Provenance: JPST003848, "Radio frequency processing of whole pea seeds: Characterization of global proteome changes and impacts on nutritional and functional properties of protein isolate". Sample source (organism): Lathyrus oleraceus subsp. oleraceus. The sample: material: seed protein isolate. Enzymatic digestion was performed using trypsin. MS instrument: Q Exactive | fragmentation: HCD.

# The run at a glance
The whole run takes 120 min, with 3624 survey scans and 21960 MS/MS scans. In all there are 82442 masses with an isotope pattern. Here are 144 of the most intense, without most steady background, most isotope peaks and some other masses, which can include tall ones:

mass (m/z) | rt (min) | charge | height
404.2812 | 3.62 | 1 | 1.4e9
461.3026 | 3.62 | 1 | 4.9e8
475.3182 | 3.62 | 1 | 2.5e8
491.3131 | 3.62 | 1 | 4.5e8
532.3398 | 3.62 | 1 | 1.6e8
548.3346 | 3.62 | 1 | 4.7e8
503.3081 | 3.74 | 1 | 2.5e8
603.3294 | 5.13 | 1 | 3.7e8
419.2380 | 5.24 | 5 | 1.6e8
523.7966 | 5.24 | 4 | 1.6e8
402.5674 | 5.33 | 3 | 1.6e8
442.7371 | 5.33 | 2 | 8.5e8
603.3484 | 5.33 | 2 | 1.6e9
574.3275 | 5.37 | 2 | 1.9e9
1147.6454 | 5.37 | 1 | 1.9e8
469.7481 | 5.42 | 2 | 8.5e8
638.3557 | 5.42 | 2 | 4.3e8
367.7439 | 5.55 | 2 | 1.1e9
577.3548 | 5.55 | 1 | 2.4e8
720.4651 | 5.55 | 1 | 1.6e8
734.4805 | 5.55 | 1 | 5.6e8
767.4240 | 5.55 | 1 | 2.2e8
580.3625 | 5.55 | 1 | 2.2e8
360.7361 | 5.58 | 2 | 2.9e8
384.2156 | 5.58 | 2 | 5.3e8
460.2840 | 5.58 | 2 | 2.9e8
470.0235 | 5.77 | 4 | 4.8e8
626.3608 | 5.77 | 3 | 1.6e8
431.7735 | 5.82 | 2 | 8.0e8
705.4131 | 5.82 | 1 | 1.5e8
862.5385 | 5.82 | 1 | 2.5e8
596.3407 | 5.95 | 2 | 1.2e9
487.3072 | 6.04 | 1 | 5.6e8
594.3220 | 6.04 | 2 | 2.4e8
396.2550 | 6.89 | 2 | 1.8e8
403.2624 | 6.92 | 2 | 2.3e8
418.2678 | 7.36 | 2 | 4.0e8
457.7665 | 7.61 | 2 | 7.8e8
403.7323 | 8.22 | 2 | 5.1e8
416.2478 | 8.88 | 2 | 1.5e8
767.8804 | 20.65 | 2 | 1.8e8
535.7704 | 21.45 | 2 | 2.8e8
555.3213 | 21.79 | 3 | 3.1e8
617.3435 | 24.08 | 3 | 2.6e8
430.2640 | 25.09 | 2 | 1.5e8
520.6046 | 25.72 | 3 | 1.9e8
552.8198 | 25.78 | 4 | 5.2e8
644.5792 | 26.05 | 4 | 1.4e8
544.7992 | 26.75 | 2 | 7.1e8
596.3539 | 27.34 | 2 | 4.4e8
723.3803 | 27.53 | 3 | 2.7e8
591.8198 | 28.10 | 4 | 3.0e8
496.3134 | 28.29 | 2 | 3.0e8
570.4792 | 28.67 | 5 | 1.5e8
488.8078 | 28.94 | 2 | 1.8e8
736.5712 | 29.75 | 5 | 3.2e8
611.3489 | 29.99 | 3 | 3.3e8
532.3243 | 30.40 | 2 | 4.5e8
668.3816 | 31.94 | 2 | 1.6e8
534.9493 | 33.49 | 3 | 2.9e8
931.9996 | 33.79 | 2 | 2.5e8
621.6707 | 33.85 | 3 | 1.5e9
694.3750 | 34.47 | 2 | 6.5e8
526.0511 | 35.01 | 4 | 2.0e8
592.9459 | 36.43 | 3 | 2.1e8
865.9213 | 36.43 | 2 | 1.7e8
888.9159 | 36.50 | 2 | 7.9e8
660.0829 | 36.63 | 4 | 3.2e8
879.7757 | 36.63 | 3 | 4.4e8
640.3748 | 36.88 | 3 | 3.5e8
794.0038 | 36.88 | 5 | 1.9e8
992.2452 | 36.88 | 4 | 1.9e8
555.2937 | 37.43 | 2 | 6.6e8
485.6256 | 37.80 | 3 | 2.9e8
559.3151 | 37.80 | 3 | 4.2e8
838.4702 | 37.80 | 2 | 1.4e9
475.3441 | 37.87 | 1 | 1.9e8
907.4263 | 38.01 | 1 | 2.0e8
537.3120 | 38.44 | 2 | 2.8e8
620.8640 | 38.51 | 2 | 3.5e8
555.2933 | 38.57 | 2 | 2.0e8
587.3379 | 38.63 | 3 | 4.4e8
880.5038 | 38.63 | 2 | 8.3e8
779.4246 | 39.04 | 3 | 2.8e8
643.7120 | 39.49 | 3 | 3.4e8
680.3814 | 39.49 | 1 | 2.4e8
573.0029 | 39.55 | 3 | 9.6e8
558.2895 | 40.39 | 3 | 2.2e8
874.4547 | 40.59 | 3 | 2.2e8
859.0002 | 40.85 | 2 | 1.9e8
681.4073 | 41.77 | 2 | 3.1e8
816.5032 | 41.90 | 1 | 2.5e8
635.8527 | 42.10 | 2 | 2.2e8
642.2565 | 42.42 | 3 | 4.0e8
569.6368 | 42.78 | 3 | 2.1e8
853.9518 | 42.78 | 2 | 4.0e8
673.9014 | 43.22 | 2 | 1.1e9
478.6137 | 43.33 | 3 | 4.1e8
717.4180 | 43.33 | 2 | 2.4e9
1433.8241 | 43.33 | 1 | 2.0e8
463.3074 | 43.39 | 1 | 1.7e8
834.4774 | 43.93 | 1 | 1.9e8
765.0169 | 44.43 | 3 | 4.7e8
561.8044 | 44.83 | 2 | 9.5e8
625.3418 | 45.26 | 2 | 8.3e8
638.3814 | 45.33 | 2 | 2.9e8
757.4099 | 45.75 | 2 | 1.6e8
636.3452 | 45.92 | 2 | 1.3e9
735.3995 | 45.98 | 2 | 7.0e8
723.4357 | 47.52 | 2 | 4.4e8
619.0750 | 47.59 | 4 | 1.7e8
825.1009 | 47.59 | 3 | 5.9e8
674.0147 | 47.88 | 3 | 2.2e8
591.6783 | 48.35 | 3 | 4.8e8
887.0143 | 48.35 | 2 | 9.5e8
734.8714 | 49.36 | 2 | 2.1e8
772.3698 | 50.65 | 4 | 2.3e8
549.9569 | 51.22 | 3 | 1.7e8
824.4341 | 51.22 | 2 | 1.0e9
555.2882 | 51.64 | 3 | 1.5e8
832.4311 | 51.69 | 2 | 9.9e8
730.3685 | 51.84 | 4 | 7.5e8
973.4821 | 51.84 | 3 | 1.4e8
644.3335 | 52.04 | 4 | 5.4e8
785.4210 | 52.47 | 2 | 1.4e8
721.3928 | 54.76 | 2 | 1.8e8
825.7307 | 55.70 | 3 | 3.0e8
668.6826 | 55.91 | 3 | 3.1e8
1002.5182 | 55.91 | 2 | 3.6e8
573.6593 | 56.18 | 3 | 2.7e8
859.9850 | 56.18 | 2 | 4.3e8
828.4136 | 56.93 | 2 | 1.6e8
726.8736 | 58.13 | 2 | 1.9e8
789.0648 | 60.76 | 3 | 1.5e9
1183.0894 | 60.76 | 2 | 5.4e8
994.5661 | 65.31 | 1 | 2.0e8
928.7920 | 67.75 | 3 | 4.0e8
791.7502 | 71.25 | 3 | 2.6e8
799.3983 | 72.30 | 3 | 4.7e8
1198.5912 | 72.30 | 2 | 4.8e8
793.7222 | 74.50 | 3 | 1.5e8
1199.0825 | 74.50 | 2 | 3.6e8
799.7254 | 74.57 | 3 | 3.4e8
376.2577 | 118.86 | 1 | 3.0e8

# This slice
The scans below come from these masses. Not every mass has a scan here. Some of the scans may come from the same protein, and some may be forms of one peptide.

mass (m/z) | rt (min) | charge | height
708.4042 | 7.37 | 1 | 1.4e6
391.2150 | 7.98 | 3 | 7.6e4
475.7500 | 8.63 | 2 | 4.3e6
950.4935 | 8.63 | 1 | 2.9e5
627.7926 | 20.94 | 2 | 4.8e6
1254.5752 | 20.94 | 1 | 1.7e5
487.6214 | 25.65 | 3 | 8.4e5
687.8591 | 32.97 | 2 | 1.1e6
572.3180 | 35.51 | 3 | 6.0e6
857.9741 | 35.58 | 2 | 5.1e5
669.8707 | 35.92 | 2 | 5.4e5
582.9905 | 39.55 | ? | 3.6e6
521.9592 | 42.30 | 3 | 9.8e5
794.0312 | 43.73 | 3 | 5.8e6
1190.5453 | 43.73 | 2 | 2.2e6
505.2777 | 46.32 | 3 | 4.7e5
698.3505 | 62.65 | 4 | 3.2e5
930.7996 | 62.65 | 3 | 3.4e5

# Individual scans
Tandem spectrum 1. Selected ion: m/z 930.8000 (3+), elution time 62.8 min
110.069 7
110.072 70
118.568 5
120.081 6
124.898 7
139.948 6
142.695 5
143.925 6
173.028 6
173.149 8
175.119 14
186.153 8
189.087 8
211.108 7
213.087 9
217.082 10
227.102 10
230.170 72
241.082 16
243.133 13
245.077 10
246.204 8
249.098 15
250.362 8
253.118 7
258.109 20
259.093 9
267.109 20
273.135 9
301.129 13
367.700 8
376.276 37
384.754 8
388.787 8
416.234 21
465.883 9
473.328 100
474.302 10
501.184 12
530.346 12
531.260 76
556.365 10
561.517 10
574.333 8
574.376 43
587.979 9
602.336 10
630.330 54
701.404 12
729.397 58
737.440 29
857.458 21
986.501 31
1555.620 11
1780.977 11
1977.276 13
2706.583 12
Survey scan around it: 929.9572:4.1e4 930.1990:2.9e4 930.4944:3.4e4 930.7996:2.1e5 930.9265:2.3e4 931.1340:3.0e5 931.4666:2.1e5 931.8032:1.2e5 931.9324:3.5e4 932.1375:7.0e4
Matched peaks: y1 at 376.276, y2 at 473.328, y3 at 574.376, y4 at 737.440, b2 at 416.234, b3 at 531.260, b4 at 630.330, b5 at 729.397, b6 at 857.458, b7 at 986.501, y3-H2O at 556.365, a4 at 602.336, a5 at 701.404, int(DT-CO) at 189.087, int(DT) at 217.082, int(EE-H2O) at 241.082, int(EI) at 243.133, int(ED) at 245.077, int(EH-H2O) at 249.098, int(QE) at 258.109, int(EE) at 259.093, int(EH) at 267.109, int(HY-CO) at 273.135, int(HY) at 301.129, Imm-H at 110.072, whole tag at 230.170
Peptide call: [TMT6plex]-GEDVVQEIEEVDTDEHYTPK[TMT6plex]
Estimated confidence: very strong
Protein: Peptidyl-prolyl cis-trans isomerase (KIW84_064893, A0A9D5A9N6)

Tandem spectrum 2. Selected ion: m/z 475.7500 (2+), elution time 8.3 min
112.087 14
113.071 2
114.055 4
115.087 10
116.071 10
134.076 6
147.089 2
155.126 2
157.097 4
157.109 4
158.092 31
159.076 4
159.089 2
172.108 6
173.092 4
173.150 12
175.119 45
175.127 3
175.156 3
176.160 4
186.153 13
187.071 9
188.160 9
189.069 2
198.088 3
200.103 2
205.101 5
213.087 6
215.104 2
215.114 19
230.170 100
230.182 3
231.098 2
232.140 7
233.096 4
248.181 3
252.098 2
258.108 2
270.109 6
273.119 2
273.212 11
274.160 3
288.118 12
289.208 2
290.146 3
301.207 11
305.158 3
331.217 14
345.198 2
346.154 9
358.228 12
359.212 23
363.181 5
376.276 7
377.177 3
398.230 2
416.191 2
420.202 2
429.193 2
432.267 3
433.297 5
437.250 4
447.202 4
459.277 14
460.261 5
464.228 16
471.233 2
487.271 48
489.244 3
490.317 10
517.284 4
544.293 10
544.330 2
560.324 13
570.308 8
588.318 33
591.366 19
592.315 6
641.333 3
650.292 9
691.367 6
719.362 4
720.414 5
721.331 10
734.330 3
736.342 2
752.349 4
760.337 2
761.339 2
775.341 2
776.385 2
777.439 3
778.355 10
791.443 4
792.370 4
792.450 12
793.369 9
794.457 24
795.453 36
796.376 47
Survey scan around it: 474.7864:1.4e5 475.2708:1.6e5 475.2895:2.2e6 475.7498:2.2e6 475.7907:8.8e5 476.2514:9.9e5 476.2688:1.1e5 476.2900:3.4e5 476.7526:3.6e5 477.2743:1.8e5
Matched peaks: y1 at 175.119, y2 at 232.140, y3 at 363.181, y4 at 464.228, y6 at 650.292, b1 at 301.207, b2 at 358.228, b3 at 487.271, b4 at 588.318, b5 at 719.362, b6 at 776.385, y1-H2O at 157.109, y1-NH3 at 158.092, y2-NH3 at 215.114, y3-NH3 at 346.154, y4-NH3 at 447.202, b4-H2O at 570.308, a1 at 273.212, a3 at 459.277, a4 at 560.324, a5 at 691.367, int(GET-H2O) at 270.109, int(GET) at 288.118, Imm-R-NH3 at 112.087, whole tag at 230.170
Peptide call: [TMT6plex]-AGETMGR
Estimated confidence: very strong
Protein: Uncharacterized protein (KIW84_077064, A0A9D4W108)

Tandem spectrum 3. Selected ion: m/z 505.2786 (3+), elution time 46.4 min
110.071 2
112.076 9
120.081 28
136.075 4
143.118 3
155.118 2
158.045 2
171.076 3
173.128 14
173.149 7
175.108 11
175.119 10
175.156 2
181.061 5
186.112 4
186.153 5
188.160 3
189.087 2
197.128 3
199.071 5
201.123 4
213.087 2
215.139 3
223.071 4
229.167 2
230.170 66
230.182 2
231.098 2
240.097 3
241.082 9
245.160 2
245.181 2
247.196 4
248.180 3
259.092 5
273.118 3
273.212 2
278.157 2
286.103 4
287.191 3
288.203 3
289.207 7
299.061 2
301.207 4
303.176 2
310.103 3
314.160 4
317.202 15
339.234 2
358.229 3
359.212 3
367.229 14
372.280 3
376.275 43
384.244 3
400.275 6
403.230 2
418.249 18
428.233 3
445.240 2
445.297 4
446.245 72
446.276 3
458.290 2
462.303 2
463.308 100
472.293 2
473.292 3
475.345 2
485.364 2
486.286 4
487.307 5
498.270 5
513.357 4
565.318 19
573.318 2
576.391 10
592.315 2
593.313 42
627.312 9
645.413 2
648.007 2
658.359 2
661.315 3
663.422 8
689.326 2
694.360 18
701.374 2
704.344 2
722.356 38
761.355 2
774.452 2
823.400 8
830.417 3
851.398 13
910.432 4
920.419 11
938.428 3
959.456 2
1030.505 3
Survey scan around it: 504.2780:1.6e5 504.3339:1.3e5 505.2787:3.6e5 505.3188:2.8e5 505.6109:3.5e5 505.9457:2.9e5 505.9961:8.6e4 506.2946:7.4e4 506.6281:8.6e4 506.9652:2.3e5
Matched peaks: y1 at 376.275, y2 at 463.308, y3 at 576.391, y4 at 663.422, b1 at 317.202, b2 at 446.245, b3 at 593.313, b4 at 722.356, b5 at 851.398, b6 at 938.428, y2-H2O at 445.297, y2-NH3 at 446.276, y4-H2O at 645.413, y5-H2O at 774.452, b2-H2O at 428.233, b4-H2O at 704.344, b6-H2O at 920.419, a1 at 289.207, a2 at 418.249, a3 at 565.318, a4 at 694.360, a5 at 823.400, a6 at 910.432, int(SL-CO) at 173.128, int(SL) at 201.123, int(EE-CO) at 231.098, int(EE-H2O) at 241.082, int(EE) at 259.092, Imm-F at 120.081, whole tag at 230.170
Peptide call: [TMT6plex]-SEFEESLSK[TMT6plex]
Estimated confidence: very strong
Protein: Uncharacterized protein (KIW84_074098, A0A9D4VSV0)

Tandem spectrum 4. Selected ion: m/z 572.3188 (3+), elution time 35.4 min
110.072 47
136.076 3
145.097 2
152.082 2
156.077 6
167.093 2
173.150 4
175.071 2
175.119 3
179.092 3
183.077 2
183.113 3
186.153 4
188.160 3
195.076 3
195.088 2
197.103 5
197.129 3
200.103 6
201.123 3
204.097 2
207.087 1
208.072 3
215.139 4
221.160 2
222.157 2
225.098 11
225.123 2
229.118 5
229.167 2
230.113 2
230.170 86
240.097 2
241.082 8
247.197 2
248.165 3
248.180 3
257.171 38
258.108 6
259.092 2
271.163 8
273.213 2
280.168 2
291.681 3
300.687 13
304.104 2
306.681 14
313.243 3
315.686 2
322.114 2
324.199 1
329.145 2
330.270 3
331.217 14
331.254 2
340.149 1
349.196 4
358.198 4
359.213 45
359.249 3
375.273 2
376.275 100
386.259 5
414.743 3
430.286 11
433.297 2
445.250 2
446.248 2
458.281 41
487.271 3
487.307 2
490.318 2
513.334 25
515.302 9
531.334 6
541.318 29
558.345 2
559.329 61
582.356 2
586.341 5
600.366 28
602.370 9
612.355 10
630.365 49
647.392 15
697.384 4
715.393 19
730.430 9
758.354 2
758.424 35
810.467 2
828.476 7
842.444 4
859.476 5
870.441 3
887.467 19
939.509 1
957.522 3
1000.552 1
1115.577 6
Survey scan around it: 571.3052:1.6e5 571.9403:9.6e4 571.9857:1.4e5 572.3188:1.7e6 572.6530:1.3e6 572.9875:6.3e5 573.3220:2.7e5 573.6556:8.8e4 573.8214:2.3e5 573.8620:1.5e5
Matched peaks: y1 at 376.275, y2 at 513.334, y2^2 at 257.171, y3 at 600.366, y3^2 at 300.687, y4 at 715.393, y4^2 at 358.198, y5 at 828.476, y5^2 at 414.743, y6 at 957.522, b1 at 359.213, b2 at 458.281, b3 at 559.329, b4 at 630.365, b5 at 758.424, b6 at 887.467, b7 at 1000.552, b8 at 1115.577, y1-NH3 at 359.249, y3-H2O at 582.356, y3-H2O^2 at 291.681, y4-H2O at 697.384, y4-H2O^2 at 349.196, y5-H2O at 810.467, y6-H2O at 939.509, b3-H2O at 541.318, b4-H2O at 612.355, b6-NH3 at 870.441, a1 at 331.217, a2 at 430.286, a3 at 531.334, a4 at 602.370, a5 at 730.430, a6 at 859.476, int(VT-H2O) at 183.113, int(SH-CO) at 197.103, int(AQ) at 200.103, int(VT) at 201.123, int(SH-H2O) at 207.087, int(SH) at 225.098, int(LD) at 229.118, int(QE-CO) at 230.113, int(QE-H2O) at 240.097, int(QE) at 258.108, int(AQE) at 329.145, Imm-H at 110.072, whole tag at 230.170
Peptide call: [TMT6plex]-EVTAQELDSHK[TMT6plex]
Estimated confidence: very strong
Protein: Uncharacterized protein (KIW84_074098, A0A9D4VSV0)

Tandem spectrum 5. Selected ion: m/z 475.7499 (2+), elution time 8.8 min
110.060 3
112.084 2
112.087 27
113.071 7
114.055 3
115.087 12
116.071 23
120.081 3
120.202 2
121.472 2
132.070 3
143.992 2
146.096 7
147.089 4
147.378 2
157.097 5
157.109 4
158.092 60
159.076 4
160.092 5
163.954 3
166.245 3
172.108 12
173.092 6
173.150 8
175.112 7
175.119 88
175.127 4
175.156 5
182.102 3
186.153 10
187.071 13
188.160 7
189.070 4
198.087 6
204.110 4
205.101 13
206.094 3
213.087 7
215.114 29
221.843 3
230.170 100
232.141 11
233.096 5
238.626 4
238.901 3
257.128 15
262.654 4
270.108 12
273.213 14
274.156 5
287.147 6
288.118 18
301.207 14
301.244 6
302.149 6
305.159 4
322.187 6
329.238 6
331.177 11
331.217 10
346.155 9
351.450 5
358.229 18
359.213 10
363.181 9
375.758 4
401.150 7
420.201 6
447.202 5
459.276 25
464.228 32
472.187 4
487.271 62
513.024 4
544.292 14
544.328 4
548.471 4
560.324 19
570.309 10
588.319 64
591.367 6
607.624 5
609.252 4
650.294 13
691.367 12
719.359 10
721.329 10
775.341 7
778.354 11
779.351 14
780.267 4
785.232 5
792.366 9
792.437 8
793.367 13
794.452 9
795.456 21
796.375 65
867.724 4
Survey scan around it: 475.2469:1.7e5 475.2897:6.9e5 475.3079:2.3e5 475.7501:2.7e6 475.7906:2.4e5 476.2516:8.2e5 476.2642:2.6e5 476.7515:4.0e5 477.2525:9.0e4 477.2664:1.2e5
Same precursor as scan 2. The peaks in common include scan 2's b3, b4, b5, y1, y2, y3, y4 and y6.
Matched peaks: y1 at 175.119, y2 at 232.141, y3 at 363.181, y4 at 464.228, y6 at 650.294, b1 at 301.207, b2 at 358.229, b3 at 487.271, b4 at 588.319, b5 at 719.359, y1-H2O at 157.109, y1-NH3 at 158.092, y2-NH3 at 215.114, y3-NH3 at 346.155, y4-NH3 at 447.202, b4-H2O at 570.309, a1 at 273.213, a3 at 459.276, a4 at 560.324, a5 at 691.367, int(GET-H2O) at 270.108, int(GET) at 288.118, Imm-R-NH3 at 112.087, whole tag at 230.170
Peptide call: [TMT6plex]-AGETMGR
Estimated confidence: very strong
Protein: Uncharacterized protein (KIW84_077064, A0A9D4W108)

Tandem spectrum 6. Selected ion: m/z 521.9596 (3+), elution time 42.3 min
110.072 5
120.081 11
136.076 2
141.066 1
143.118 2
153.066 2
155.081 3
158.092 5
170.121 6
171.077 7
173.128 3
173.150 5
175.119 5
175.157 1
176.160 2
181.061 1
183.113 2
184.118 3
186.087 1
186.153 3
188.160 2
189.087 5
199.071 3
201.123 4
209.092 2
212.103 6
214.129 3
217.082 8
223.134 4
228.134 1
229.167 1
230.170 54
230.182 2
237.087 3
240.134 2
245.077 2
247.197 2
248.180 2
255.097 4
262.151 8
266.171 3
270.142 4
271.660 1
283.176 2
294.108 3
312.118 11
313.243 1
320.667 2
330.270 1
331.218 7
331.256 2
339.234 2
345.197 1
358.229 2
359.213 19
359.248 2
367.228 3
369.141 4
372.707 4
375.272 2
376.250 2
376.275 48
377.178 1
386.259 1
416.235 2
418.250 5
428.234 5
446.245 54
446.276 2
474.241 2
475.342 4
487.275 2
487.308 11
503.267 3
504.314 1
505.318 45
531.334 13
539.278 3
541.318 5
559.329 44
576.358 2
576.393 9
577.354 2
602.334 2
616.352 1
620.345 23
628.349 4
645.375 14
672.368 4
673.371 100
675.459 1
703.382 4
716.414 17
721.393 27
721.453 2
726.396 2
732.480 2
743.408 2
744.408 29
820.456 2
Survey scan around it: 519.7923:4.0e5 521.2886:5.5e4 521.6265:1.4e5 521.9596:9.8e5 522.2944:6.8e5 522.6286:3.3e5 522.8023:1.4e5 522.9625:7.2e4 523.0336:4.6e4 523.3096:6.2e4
Matched peaks: y1 at 376.275, y2 at 505.318, y3 at 620.345, y4 at 721.393, y5 at 820.456, b1 at 359.213, b2 at 446.245, b3 at 559.329, b4 at 673.371, b5 at 744.408, y1-NH3 at 359.248, y2-H2O at 487.308, y3-H2O at 602.334, y4-H2O at 703.382, b2-H2O at 428.234, b3-H2O at 541.318, b5-H2O at 726.396, a1 at 331.218, a2 at 418.250, a3 at 531.334, a4 at 645.375, a5 at 716.414, int(NA-CO) at 158.092, int(SL-CO) at 173.128, int(SL-H2O) at 183.113, int(NA) at 186.087, int(TD-CO) at 189.087, int(TD-H2O) at 199.071, int(SL) at 201.123, int(TD) at 217.082, int(LN) at 228.134, int(DE) at 245.077, whole tag at 230.170
Peptide call: [TMT6plex]-ESLNAVTDEK[TMT6plex]
Estimated confidence: very strong
Protein: Uncharacterized protein (KIW84_074098, A0A9D4VSV0)

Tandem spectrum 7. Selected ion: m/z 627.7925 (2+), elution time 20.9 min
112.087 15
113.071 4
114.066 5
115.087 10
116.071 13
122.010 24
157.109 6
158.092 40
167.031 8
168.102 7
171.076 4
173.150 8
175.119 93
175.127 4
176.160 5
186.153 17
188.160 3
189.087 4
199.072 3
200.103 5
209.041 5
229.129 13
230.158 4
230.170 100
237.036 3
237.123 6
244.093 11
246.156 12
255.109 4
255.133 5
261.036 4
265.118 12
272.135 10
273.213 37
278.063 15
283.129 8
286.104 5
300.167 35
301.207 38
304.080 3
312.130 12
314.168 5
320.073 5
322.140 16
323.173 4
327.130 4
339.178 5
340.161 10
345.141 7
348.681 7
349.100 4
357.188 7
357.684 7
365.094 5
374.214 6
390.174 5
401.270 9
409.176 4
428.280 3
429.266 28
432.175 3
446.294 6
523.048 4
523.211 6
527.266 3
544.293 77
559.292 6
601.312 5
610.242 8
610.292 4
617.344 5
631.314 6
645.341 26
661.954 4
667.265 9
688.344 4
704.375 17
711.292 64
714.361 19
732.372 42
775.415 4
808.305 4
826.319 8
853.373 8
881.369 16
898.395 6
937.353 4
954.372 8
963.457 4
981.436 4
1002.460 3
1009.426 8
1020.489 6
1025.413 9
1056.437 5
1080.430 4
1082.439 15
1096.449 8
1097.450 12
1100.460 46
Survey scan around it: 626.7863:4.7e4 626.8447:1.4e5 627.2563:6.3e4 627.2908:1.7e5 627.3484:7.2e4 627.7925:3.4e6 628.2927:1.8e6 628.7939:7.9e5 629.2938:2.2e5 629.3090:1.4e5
Matched peaks: y1 at 175.119, y2 at 246.156, y3 at 374.214, y4 at 523.211, y5 at 610.242, y6 at 711.292, y7 at 826.319, y8 at 954.372, b1 at 301.207, b2 at 429.266, b3 at 544.293, b4 at 645.341, b5 at 732.372, b6 at 881.369, b7 at 1009.426, y1-H2O at 157.109, y1-NH3 at 158.092, y2-NH3 at 229.129, y3-NH3 at 357.188, y7-H2O at 808.305, y8-NH3 at 937.353, b3-NH3 at 527.266, b5-H2O at 714.361, a1 at 273.213, a2 at 401.270, a4 at 617.344, a5 at 704.375, a6 at 853.373, a7 at 981.436, int(TS-H2O) at 171.076, int(TS) at 189.087, int(QA) at 200.103, int(SC[+45.9877]-CO) at 209.041, int(SC[+45.9877]) at 237.036, int(QD) at 244.093, int(C[+45.9877]Q) at 278.063, int(QDT-H2O) at 327.130, int(QDT) at 345.141, int(C[+45.9877]QA) at 349.100, int(SC[+45.9877]Q) at 365.094, int(QDTS) at 432.175, Imm-R-NH3 at 112.087, whole tag at 230.170
Peptide call: [+229.1629]-AQDTSC[+45.9877]QAR
Estimated confidence: strong
Protein: Uncharacterized protein (KIW84_077064, A0A9D4W108)

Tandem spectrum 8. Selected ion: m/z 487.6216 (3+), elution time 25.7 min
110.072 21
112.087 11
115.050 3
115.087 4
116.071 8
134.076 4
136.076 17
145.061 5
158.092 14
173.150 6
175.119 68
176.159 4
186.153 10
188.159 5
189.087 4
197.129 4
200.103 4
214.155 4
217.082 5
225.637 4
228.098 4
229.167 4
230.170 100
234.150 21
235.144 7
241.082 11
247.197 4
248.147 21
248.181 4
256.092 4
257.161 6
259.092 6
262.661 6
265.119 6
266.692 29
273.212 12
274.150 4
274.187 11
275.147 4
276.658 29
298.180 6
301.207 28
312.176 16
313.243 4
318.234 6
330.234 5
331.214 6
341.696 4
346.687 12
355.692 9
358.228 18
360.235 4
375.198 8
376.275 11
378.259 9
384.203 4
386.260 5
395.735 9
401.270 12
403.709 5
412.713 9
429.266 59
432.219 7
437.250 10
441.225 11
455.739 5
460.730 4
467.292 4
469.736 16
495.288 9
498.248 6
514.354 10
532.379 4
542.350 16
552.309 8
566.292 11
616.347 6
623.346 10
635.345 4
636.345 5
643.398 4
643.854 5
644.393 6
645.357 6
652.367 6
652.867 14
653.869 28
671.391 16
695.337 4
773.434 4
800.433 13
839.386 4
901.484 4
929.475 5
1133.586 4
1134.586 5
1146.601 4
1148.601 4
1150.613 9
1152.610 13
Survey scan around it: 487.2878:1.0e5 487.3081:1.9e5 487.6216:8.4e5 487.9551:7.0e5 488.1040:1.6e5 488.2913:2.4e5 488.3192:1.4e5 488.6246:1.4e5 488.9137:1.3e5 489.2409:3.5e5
Matched peaks: y1 at 175.119, y2 at 532.379, y2^2 at 266.692, y3^2 at 331.214, y4^2 at 395.735, b1 at 301.207, b2 at 429.266, b3 at 542.350, b4 at 671.391, b5 at 800.433, b6 at 929.475, y1-NH3 at 158.092, y3-NH3 at 644.393, y4-NH3 at 773.434, a1 at 273.212, a2 at 401.270, a3 at 514.354, a4 at 643.398, a6 at 901.484, int(EEK[TMT6plex]) at 616.347, Imm-R-NH3 at 112.087, whole tag at 230.170
Peptide call: [TMT6plex]-AQIEEEK[TMT6plex]R
Estimated confidence: very strong
Protein: Triose phosphate/phosphate translocator, chloroplastic (P21727)

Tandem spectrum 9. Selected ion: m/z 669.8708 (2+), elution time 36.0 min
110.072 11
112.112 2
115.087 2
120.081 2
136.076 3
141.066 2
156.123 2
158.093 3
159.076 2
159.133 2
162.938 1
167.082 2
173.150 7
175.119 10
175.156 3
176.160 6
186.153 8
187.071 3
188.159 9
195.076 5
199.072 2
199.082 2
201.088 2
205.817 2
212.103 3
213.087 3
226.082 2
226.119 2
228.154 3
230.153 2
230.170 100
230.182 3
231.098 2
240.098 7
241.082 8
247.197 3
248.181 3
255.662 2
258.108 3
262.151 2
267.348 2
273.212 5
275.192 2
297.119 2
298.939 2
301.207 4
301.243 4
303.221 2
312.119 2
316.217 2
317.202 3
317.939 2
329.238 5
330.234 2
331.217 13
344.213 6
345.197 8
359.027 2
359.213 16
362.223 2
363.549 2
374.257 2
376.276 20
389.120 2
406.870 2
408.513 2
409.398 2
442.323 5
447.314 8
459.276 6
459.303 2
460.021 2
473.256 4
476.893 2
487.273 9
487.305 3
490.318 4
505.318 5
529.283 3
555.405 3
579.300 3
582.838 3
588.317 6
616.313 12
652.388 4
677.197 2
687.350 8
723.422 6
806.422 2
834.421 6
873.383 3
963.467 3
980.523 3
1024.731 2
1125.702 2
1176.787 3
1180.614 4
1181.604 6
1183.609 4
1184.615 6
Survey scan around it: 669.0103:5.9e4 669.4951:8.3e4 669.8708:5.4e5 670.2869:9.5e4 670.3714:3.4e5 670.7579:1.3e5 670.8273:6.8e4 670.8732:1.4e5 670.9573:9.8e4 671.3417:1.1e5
Matched peaks: y1 at 376.276, y2 at 505.318, y3 at 652.388, y4 at 723.422, y6 at 980.523, b1 at 359.213, b2 at 487.273, b3 at 616.313, b4 at 687.350, b5 at 834.421, b6 at 963.467, y2-H2O at 487.305, a1 at 331.217, a2 at 459.276, a3 at 588.317, a5 at 806.422, Imm-F at 120.081, whole tag at 230.170
Peptide call: [TMT6plex]-EQEAFEK[TMT6plex]
Estimated confidence: very strong
Protein: CHCH domain-containing protein (KIW84_044994, A0A9D4XM03)

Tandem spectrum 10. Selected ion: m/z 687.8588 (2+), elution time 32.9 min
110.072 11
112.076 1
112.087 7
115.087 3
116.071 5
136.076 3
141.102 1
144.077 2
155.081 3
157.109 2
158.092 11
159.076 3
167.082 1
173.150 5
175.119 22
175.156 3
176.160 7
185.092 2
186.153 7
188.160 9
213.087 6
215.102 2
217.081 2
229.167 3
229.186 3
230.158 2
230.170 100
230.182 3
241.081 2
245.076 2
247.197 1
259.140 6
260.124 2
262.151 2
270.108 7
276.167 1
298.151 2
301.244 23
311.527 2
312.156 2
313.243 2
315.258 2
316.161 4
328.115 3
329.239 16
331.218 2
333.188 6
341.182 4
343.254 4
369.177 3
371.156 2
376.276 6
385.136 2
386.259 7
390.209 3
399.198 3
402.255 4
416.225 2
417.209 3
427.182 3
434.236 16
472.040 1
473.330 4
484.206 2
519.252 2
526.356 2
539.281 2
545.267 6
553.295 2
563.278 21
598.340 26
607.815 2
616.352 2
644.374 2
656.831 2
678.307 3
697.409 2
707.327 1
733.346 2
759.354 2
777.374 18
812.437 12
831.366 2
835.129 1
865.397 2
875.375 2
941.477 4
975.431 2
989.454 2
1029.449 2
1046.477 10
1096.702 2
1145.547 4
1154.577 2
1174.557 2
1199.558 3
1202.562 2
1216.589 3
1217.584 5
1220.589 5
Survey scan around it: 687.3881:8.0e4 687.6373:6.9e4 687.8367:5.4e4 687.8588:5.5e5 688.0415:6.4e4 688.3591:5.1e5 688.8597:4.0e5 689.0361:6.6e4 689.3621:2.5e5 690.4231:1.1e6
Matched peaks: y1 at 175.119, y2 at 276.167, y3 at 333.188, y4 at 434.236, y5 at 563.278, y6 at 678.307, y7 at 777.374, y9 at 989.454, y10 at 1046.477, b1 at 329.239, b2 at 386.259, b4 at 598.340, b5 at 697.409, b6 at 812.437, b7 at 941.477, y1-H2O at 157.109, y1-NH3 at 158.092, y2-NH3 at 259.140, y3-NH3 at 316.161, y4-H2O at 416.225, y4-NH3 at 417.209, y5-H2O at 545.267, y8-NH3 at 875.375, y10-NH3 at 1029.449, a1 at 301.244, int(GP) at 155.081, int(TG) at 159.076, int(PD-CO) at 185.092, int(PD) at 213.087, int(DV) at 215.102, int(DE-CO) at 217.081, int(DE) at 245.076, int(TGT) at 260.124, int(GPD) at 270.108, int(PDV) at 312.156, int(GPDV) at 369.177, int(PDVD) at 427.182, Imm-R-NH3 at 112.087, whole tag at 230.170
Peptide call: [TMT6plex]-VGPDVDETGTR
Estimated confidence: very strong
Protein: Legumain prodomain domain-containing protein (KIW84_042150, A0A9D4XBT9)

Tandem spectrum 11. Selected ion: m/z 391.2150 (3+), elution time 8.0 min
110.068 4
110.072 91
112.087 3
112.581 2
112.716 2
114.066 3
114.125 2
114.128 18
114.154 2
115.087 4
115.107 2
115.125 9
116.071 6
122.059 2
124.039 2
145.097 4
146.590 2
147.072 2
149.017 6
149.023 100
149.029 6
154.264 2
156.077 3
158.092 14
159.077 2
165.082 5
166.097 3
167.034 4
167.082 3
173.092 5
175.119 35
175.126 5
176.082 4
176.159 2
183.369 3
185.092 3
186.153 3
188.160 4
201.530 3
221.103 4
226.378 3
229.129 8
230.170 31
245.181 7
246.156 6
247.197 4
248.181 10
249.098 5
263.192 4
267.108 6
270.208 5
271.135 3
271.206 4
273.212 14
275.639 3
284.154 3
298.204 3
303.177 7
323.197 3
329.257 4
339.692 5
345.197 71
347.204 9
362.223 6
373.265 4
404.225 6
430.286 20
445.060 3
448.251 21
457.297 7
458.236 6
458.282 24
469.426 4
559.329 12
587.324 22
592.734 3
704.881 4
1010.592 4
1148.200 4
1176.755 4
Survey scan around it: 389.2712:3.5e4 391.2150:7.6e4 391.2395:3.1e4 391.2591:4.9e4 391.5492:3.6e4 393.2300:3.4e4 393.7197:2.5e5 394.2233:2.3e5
Matched peaks: y1 at 175.119, y2 at 246.156, y3 at 347.204, y4 at 448.251, b1 at 345.197, b2 at 458.282, b3 at 587.324, y1-NH3 at 158.092, y2-NH3 at 229.129, y5-H2O^2 at 284.154, a2 at 430.286, a3 at 559.329, int(TA-CO) at 145.097, int(TA) at 173.092, int(EH-H2O) at 249.098, int(EH) at 267.108, Imm-H at 110.072, Imm-R-NH3 at 112.087, whole tag at 230.170
Peptide call: [TMT6plex]-DIEHTTAR
Estimated confidence: very strong
Protein: Uncharacterized protein (KIW84_074098, A0A9D4VSV0)

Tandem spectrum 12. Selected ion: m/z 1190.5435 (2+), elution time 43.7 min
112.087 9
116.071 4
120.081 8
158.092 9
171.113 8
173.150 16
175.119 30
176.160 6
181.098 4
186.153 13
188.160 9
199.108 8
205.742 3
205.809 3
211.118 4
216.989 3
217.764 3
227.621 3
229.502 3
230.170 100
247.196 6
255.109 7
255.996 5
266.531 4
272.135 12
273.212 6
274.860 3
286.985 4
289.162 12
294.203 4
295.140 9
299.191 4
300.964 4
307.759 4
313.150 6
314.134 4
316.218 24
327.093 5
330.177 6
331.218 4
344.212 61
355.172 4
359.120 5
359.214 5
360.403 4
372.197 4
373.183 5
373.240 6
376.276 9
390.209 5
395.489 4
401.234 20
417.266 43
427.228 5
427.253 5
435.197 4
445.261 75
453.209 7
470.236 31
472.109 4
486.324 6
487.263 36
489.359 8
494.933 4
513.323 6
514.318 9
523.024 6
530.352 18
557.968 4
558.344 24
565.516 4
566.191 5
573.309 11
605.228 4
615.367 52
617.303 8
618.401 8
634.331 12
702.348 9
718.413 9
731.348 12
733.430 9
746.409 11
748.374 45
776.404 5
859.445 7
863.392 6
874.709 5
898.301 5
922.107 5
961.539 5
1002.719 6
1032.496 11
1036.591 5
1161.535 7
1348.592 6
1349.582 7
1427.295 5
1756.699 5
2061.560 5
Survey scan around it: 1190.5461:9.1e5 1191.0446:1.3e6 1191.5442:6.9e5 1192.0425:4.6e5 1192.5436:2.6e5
Matched peaks: y1 at 175.119, y2 at 289.162, y3 at 390.209, y4 at 487.263, y5 at 634.331, y6 at 748.374, y7 at 863.392, y11 at 1348.592, b1 at 344.212, b2 at 445.261, b3 at 558.344, b4 at 615.367, b5 at 746.409, b8 at 1032.496, b9 at 1161.535, y1-NH3 at 158.092, y2-NH3 at 272.135, y3-H2O at 372.197, y3-NH3 at 373.183, y4-NH3 at 470.236, y5-NH3 at 617.303, y6-NH3 at 731.348, b2-H2O at 427.253, a1 at 316.218, a2 at 417.266, a3 at 530.352, a5 at 718.413, int(LG) at 171.113, int(PT-H2O) at 181.098, int(PT) at 199.108, int(PTN-H2O) at 295.140, int(PTN) at 313.150, int(NDE) at 359.120, Imm-R-NH3 at 112.087, Imm-F at 120.081, whole tag at 230.170
Peptide call: [TMT6plex]-NTLGMGNDEQNNDNFPTNR
Estimated confidence: very strong
Protein: Uncharacterized protein (KIW84_077064, A0A9D4W108)

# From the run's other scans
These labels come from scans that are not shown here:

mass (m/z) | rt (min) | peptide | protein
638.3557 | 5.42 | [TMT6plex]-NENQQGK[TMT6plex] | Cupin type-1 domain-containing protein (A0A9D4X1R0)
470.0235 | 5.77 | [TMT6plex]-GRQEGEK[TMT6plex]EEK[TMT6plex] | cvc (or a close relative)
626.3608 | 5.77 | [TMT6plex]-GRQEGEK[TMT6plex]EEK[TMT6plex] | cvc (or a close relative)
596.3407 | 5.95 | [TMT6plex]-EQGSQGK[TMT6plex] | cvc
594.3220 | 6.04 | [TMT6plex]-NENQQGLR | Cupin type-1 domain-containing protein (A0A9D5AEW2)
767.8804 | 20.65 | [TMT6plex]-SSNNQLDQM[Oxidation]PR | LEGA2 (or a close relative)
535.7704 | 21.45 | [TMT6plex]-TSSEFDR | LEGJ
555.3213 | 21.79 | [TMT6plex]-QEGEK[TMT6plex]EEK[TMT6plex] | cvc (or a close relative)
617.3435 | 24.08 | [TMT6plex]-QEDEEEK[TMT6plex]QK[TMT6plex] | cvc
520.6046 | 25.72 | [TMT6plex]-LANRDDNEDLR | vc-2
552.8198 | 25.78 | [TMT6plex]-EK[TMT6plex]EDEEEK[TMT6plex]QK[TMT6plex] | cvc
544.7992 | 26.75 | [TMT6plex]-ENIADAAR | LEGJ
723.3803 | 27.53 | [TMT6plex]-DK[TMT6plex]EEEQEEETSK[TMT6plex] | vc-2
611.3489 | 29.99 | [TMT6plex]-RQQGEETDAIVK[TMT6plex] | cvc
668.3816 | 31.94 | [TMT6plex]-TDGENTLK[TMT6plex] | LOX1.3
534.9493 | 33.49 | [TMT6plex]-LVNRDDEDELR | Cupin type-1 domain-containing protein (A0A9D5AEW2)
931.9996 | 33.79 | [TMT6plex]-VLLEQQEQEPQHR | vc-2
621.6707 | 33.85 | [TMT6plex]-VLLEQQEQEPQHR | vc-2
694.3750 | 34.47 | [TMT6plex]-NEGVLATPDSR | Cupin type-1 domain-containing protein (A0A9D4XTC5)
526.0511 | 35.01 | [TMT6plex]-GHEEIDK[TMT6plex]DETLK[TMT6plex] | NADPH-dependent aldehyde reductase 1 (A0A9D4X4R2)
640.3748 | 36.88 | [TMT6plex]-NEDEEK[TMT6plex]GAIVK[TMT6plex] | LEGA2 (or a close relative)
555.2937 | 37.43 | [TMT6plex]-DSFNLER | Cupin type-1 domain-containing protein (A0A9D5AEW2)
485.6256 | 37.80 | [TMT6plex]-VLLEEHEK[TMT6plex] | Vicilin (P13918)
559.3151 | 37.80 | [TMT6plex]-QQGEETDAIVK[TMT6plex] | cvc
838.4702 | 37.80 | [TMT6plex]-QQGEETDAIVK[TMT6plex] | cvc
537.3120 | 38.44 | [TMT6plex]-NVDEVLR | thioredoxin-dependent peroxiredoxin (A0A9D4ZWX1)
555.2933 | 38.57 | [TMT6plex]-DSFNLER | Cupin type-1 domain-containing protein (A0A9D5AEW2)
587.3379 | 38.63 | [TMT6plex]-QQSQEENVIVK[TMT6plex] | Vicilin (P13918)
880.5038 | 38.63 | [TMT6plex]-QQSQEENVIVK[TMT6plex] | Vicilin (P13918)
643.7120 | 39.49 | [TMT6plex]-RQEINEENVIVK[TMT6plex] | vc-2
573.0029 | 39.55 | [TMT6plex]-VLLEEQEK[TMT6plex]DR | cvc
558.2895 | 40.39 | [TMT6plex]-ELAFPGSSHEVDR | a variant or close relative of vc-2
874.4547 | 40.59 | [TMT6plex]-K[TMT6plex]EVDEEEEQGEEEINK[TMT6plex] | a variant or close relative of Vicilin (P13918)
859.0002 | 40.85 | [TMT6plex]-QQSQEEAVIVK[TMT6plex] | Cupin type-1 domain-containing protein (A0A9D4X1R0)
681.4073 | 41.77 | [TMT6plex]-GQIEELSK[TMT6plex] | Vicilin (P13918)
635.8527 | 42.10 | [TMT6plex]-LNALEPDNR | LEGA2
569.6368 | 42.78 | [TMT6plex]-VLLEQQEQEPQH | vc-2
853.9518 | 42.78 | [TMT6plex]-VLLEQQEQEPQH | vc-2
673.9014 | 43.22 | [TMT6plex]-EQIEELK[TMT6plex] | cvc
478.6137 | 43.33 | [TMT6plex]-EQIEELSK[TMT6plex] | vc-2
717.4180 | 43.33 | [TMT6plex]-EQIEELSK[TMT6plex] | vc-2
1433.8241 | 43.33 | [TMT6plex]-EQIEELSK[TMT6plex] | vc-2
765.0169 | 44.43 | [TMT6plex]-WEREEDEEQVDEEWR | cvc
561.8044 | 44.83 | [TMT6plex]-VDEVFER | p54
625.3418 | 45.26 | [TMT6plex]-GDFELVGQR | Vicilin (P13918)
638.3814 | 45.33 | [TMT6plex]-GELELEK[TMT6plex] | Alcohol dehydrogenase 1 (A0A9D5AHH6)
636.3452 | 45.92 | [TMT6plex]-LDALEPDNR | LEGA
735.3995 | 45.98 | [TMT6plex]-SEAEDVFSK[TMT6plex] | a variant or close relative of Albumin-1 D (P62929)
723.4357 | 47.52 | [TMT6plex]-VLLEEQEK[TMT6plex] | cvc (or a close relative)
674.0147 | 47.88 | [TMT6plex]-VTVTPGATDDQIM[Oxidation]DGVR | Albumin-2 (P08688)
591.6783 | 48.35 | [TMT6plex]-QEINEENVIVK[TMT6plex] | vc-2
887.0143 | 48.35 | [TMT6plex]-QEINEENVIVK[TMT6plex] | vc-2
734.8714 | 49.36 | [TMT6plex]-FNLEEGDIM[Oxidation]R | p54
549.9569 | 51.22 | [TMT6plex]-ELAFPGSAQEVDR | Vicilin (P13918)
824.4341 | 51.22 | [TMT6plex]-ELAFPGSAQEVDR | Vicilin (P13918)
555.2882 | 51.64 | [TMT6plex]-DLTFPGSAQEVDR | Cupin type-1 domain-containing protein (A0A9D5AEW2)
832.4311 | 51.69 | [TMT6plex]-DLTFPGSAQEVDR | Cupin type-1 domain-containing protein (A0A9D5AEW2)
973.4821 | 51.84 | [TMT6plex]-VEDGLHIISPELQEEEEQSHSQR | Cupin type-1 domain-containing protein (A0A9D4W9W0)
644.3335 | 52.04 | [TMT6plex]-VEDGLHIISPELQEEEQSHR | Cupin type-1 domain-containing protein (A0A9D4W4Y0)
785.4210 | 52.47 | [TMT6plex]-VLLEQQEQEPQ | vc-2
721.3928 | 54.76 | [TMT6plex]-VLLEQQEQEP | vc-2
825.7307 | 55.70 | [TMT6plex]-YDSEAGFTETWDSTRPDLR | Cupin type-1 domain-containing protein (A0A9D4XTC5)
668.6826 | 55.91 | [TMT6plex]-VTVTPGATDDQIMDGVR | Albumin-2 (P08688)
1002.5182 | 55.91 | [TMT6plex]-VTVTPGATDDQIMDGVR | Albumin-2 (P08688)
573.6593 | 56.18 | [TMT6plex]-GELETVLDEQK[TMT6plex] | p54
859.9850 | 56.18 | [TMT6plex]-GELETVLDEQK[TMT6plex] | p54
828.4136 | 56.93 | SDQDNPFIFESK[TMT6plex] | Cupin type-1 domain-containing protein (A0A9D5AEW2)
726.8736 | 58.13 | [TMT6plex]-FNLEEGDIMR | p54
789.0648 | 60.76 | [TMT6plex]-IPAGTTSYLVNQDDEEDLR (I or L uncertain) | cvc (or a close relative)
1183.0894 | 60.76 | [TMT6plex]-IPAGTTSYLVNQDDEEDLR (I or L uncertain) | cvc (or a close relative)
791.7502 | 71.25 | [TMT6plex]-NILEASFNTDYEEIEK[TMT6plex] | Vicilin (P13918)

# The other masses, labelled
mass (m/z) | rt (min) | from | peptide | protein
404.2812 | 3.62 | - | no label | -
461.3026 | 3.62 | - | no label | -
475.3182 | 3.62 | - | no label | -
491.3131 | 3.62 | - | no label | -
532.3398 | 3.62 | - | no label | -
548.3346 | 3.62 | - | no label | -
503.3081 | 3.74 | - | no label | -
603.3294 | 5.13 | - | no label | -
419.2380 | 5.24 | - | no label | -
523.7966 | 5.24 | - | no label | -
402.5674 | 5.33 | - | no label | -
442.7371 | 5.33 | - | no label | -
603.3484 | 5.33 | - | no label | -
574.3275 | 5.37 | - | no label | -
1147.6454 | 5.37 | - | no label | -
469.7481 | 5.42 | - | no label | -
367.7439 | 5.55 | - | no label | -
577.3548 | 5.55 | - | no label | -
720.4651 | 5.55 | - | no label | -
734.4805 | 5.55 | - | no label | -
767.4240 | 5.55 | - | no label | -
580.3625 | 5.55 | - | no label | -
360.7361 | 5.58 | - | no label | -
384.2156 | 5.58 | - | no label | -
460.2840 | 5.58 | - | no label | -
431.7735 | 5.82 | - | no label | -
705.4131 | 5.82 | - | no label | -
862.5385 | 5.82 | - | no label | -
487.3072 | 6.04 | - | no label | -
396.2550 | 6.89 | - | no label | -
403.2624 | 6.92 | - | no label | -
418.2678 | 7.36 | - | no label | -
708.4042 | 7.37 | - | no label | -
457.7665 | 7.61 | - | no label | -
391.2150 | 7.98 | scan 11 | [TMT6plex]-DIEHTTAR | Uncharacterized protein (A0A9D4VSV0)
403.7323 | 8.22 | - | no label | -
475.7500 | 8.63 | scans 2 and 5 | [TMT6plex]-AGETMGR | Uncharacterized protein (A0A9D4W108)
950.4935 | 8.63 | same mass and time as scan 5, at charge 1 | [TMT6plex]-AGETMGR | Uncharacterized protein (A0A9D4W108)
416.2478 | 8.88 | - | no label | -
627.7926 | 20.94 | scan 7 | [+229.1629]-AQDTSC[+45.9877]QAR | Uncharacterized protein (A0A9D4W108)
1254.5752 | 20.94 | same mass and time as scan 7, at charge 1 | [+229.1629]-AQDTSC[+45.9877]QAR | Uncharacterized protein (A0A9D4W108)
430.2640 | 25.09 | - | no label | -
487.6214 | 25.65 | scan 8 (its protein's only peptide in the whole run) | [TMT6plex]-AQIEEEK[TMT6plex]R | Triose phosphate/phosphate translocator, chloroplastic (P21727) (rests on one peptide)
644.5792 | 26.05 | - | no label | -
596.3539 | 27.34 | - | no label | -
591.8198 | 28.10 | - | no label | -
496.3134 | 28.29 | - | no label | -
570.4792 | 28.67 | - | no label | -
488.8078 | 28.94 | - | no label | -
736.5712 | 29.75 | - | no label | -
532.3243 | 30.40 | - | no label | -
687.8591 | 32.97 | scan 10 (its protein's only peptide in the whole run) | [TMT6plex]-VGPDVDETGTR | Legumain prodomain domain-containing protein (A0A9D4XBT9) (rests on one peptide)
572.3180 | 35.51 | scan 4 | [TMT6plex]-EVTAQELDSHK[TMT6plex] | Uncharacterized protein (A0A9D4VSV0)
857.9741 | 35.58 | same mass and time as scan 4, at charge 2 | [TMT6plex]-EVTAQELDSHK[TMT6plex] | Uncharacterized protein (A0A9D4VSV0)
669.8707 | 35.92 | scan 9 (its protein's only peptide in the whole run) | [TMT6plex]-EQEAFEK[TMT6plex] | CHCH domain-containing protein (A0A9D4XM03) (rests on one peptide)
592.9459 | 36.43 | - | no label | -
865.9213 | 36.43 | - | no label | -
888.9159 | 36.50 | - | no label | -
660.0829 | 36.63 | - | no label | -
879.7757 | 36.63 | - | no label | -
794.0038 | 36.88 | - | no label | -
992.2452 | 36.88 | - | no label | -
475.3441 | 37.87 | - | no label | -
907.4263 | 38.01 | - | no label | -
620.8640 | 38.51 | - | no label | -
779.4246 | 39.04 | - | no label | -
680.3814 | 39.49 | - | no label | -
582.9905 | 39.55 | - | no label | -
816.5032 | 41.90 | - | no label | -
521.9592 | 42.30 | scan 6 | [TMT6plex]-ESLNAVTDEK[TMT6plex] | Uncharacterized protein (A0A9D4VSV0)
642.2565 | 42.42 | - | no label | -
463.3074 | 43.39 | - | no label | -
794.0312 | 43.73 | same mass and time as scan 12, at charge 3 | [TMT6plex]-NTLGMGNDEQNNDNFPTNR | Uncharacterized protein (A0A9D4W108)
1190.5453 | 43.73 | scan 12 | [TMT6plex]-NTLGMGNDEQNNDNFPTNR | Uncharacterized protein (A0A9D4W108)
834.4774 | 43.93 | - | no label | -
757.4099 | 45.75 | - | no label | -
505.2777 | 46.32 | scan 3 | [TMT6plex]-SEFEESLSK[TMT6plex] | Uncharacterized protein (A0A9D4VSV0)
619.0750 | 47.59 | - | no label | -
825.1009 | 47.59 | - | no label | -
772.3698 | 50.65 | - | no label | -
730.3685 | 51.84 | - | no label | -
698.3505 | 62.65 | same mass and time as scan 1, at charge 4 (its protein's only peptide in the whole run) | [TMT6plex]-GEDVVQEIEEVDTDEHYTPK[TMT6plex] | Peptidyl-prolyl cis-trans isomerase (A0A9D5A9N6) (rests on one peptide)
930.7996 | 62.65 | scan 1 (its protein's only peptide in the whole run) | [TMT6plex]-GEDVVQEIEEVDTDEHYTPK[TMT6plex] | Peptidyl-prolyl cis-trans isomerase (A0A9D5A9N6) (rests on one peptide)
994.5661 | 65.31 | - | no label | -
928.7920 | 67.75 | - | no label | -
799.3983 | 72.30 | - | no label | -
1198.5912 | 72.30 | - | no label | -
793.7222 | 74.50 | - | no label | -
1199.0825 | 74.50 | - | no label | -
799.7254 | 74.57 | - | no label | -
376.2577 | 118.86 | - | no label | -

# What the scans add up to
- Scans 2, 5, 7 and 12: 3 peptides of Uncharacterized protein (KIW84_077064, A0A9D4W108). These scans cover residues 10-16, 72-80 and 125-143 of its 144 residues.
- Scans 3, 4, 6 and 11: 4 peptides of Uncharacterized protein (KIW84_074098, A0A9D4VSV0). These scans cover residues 700-709, 778-785, 844-852 and 910-920 of its 1360 residues.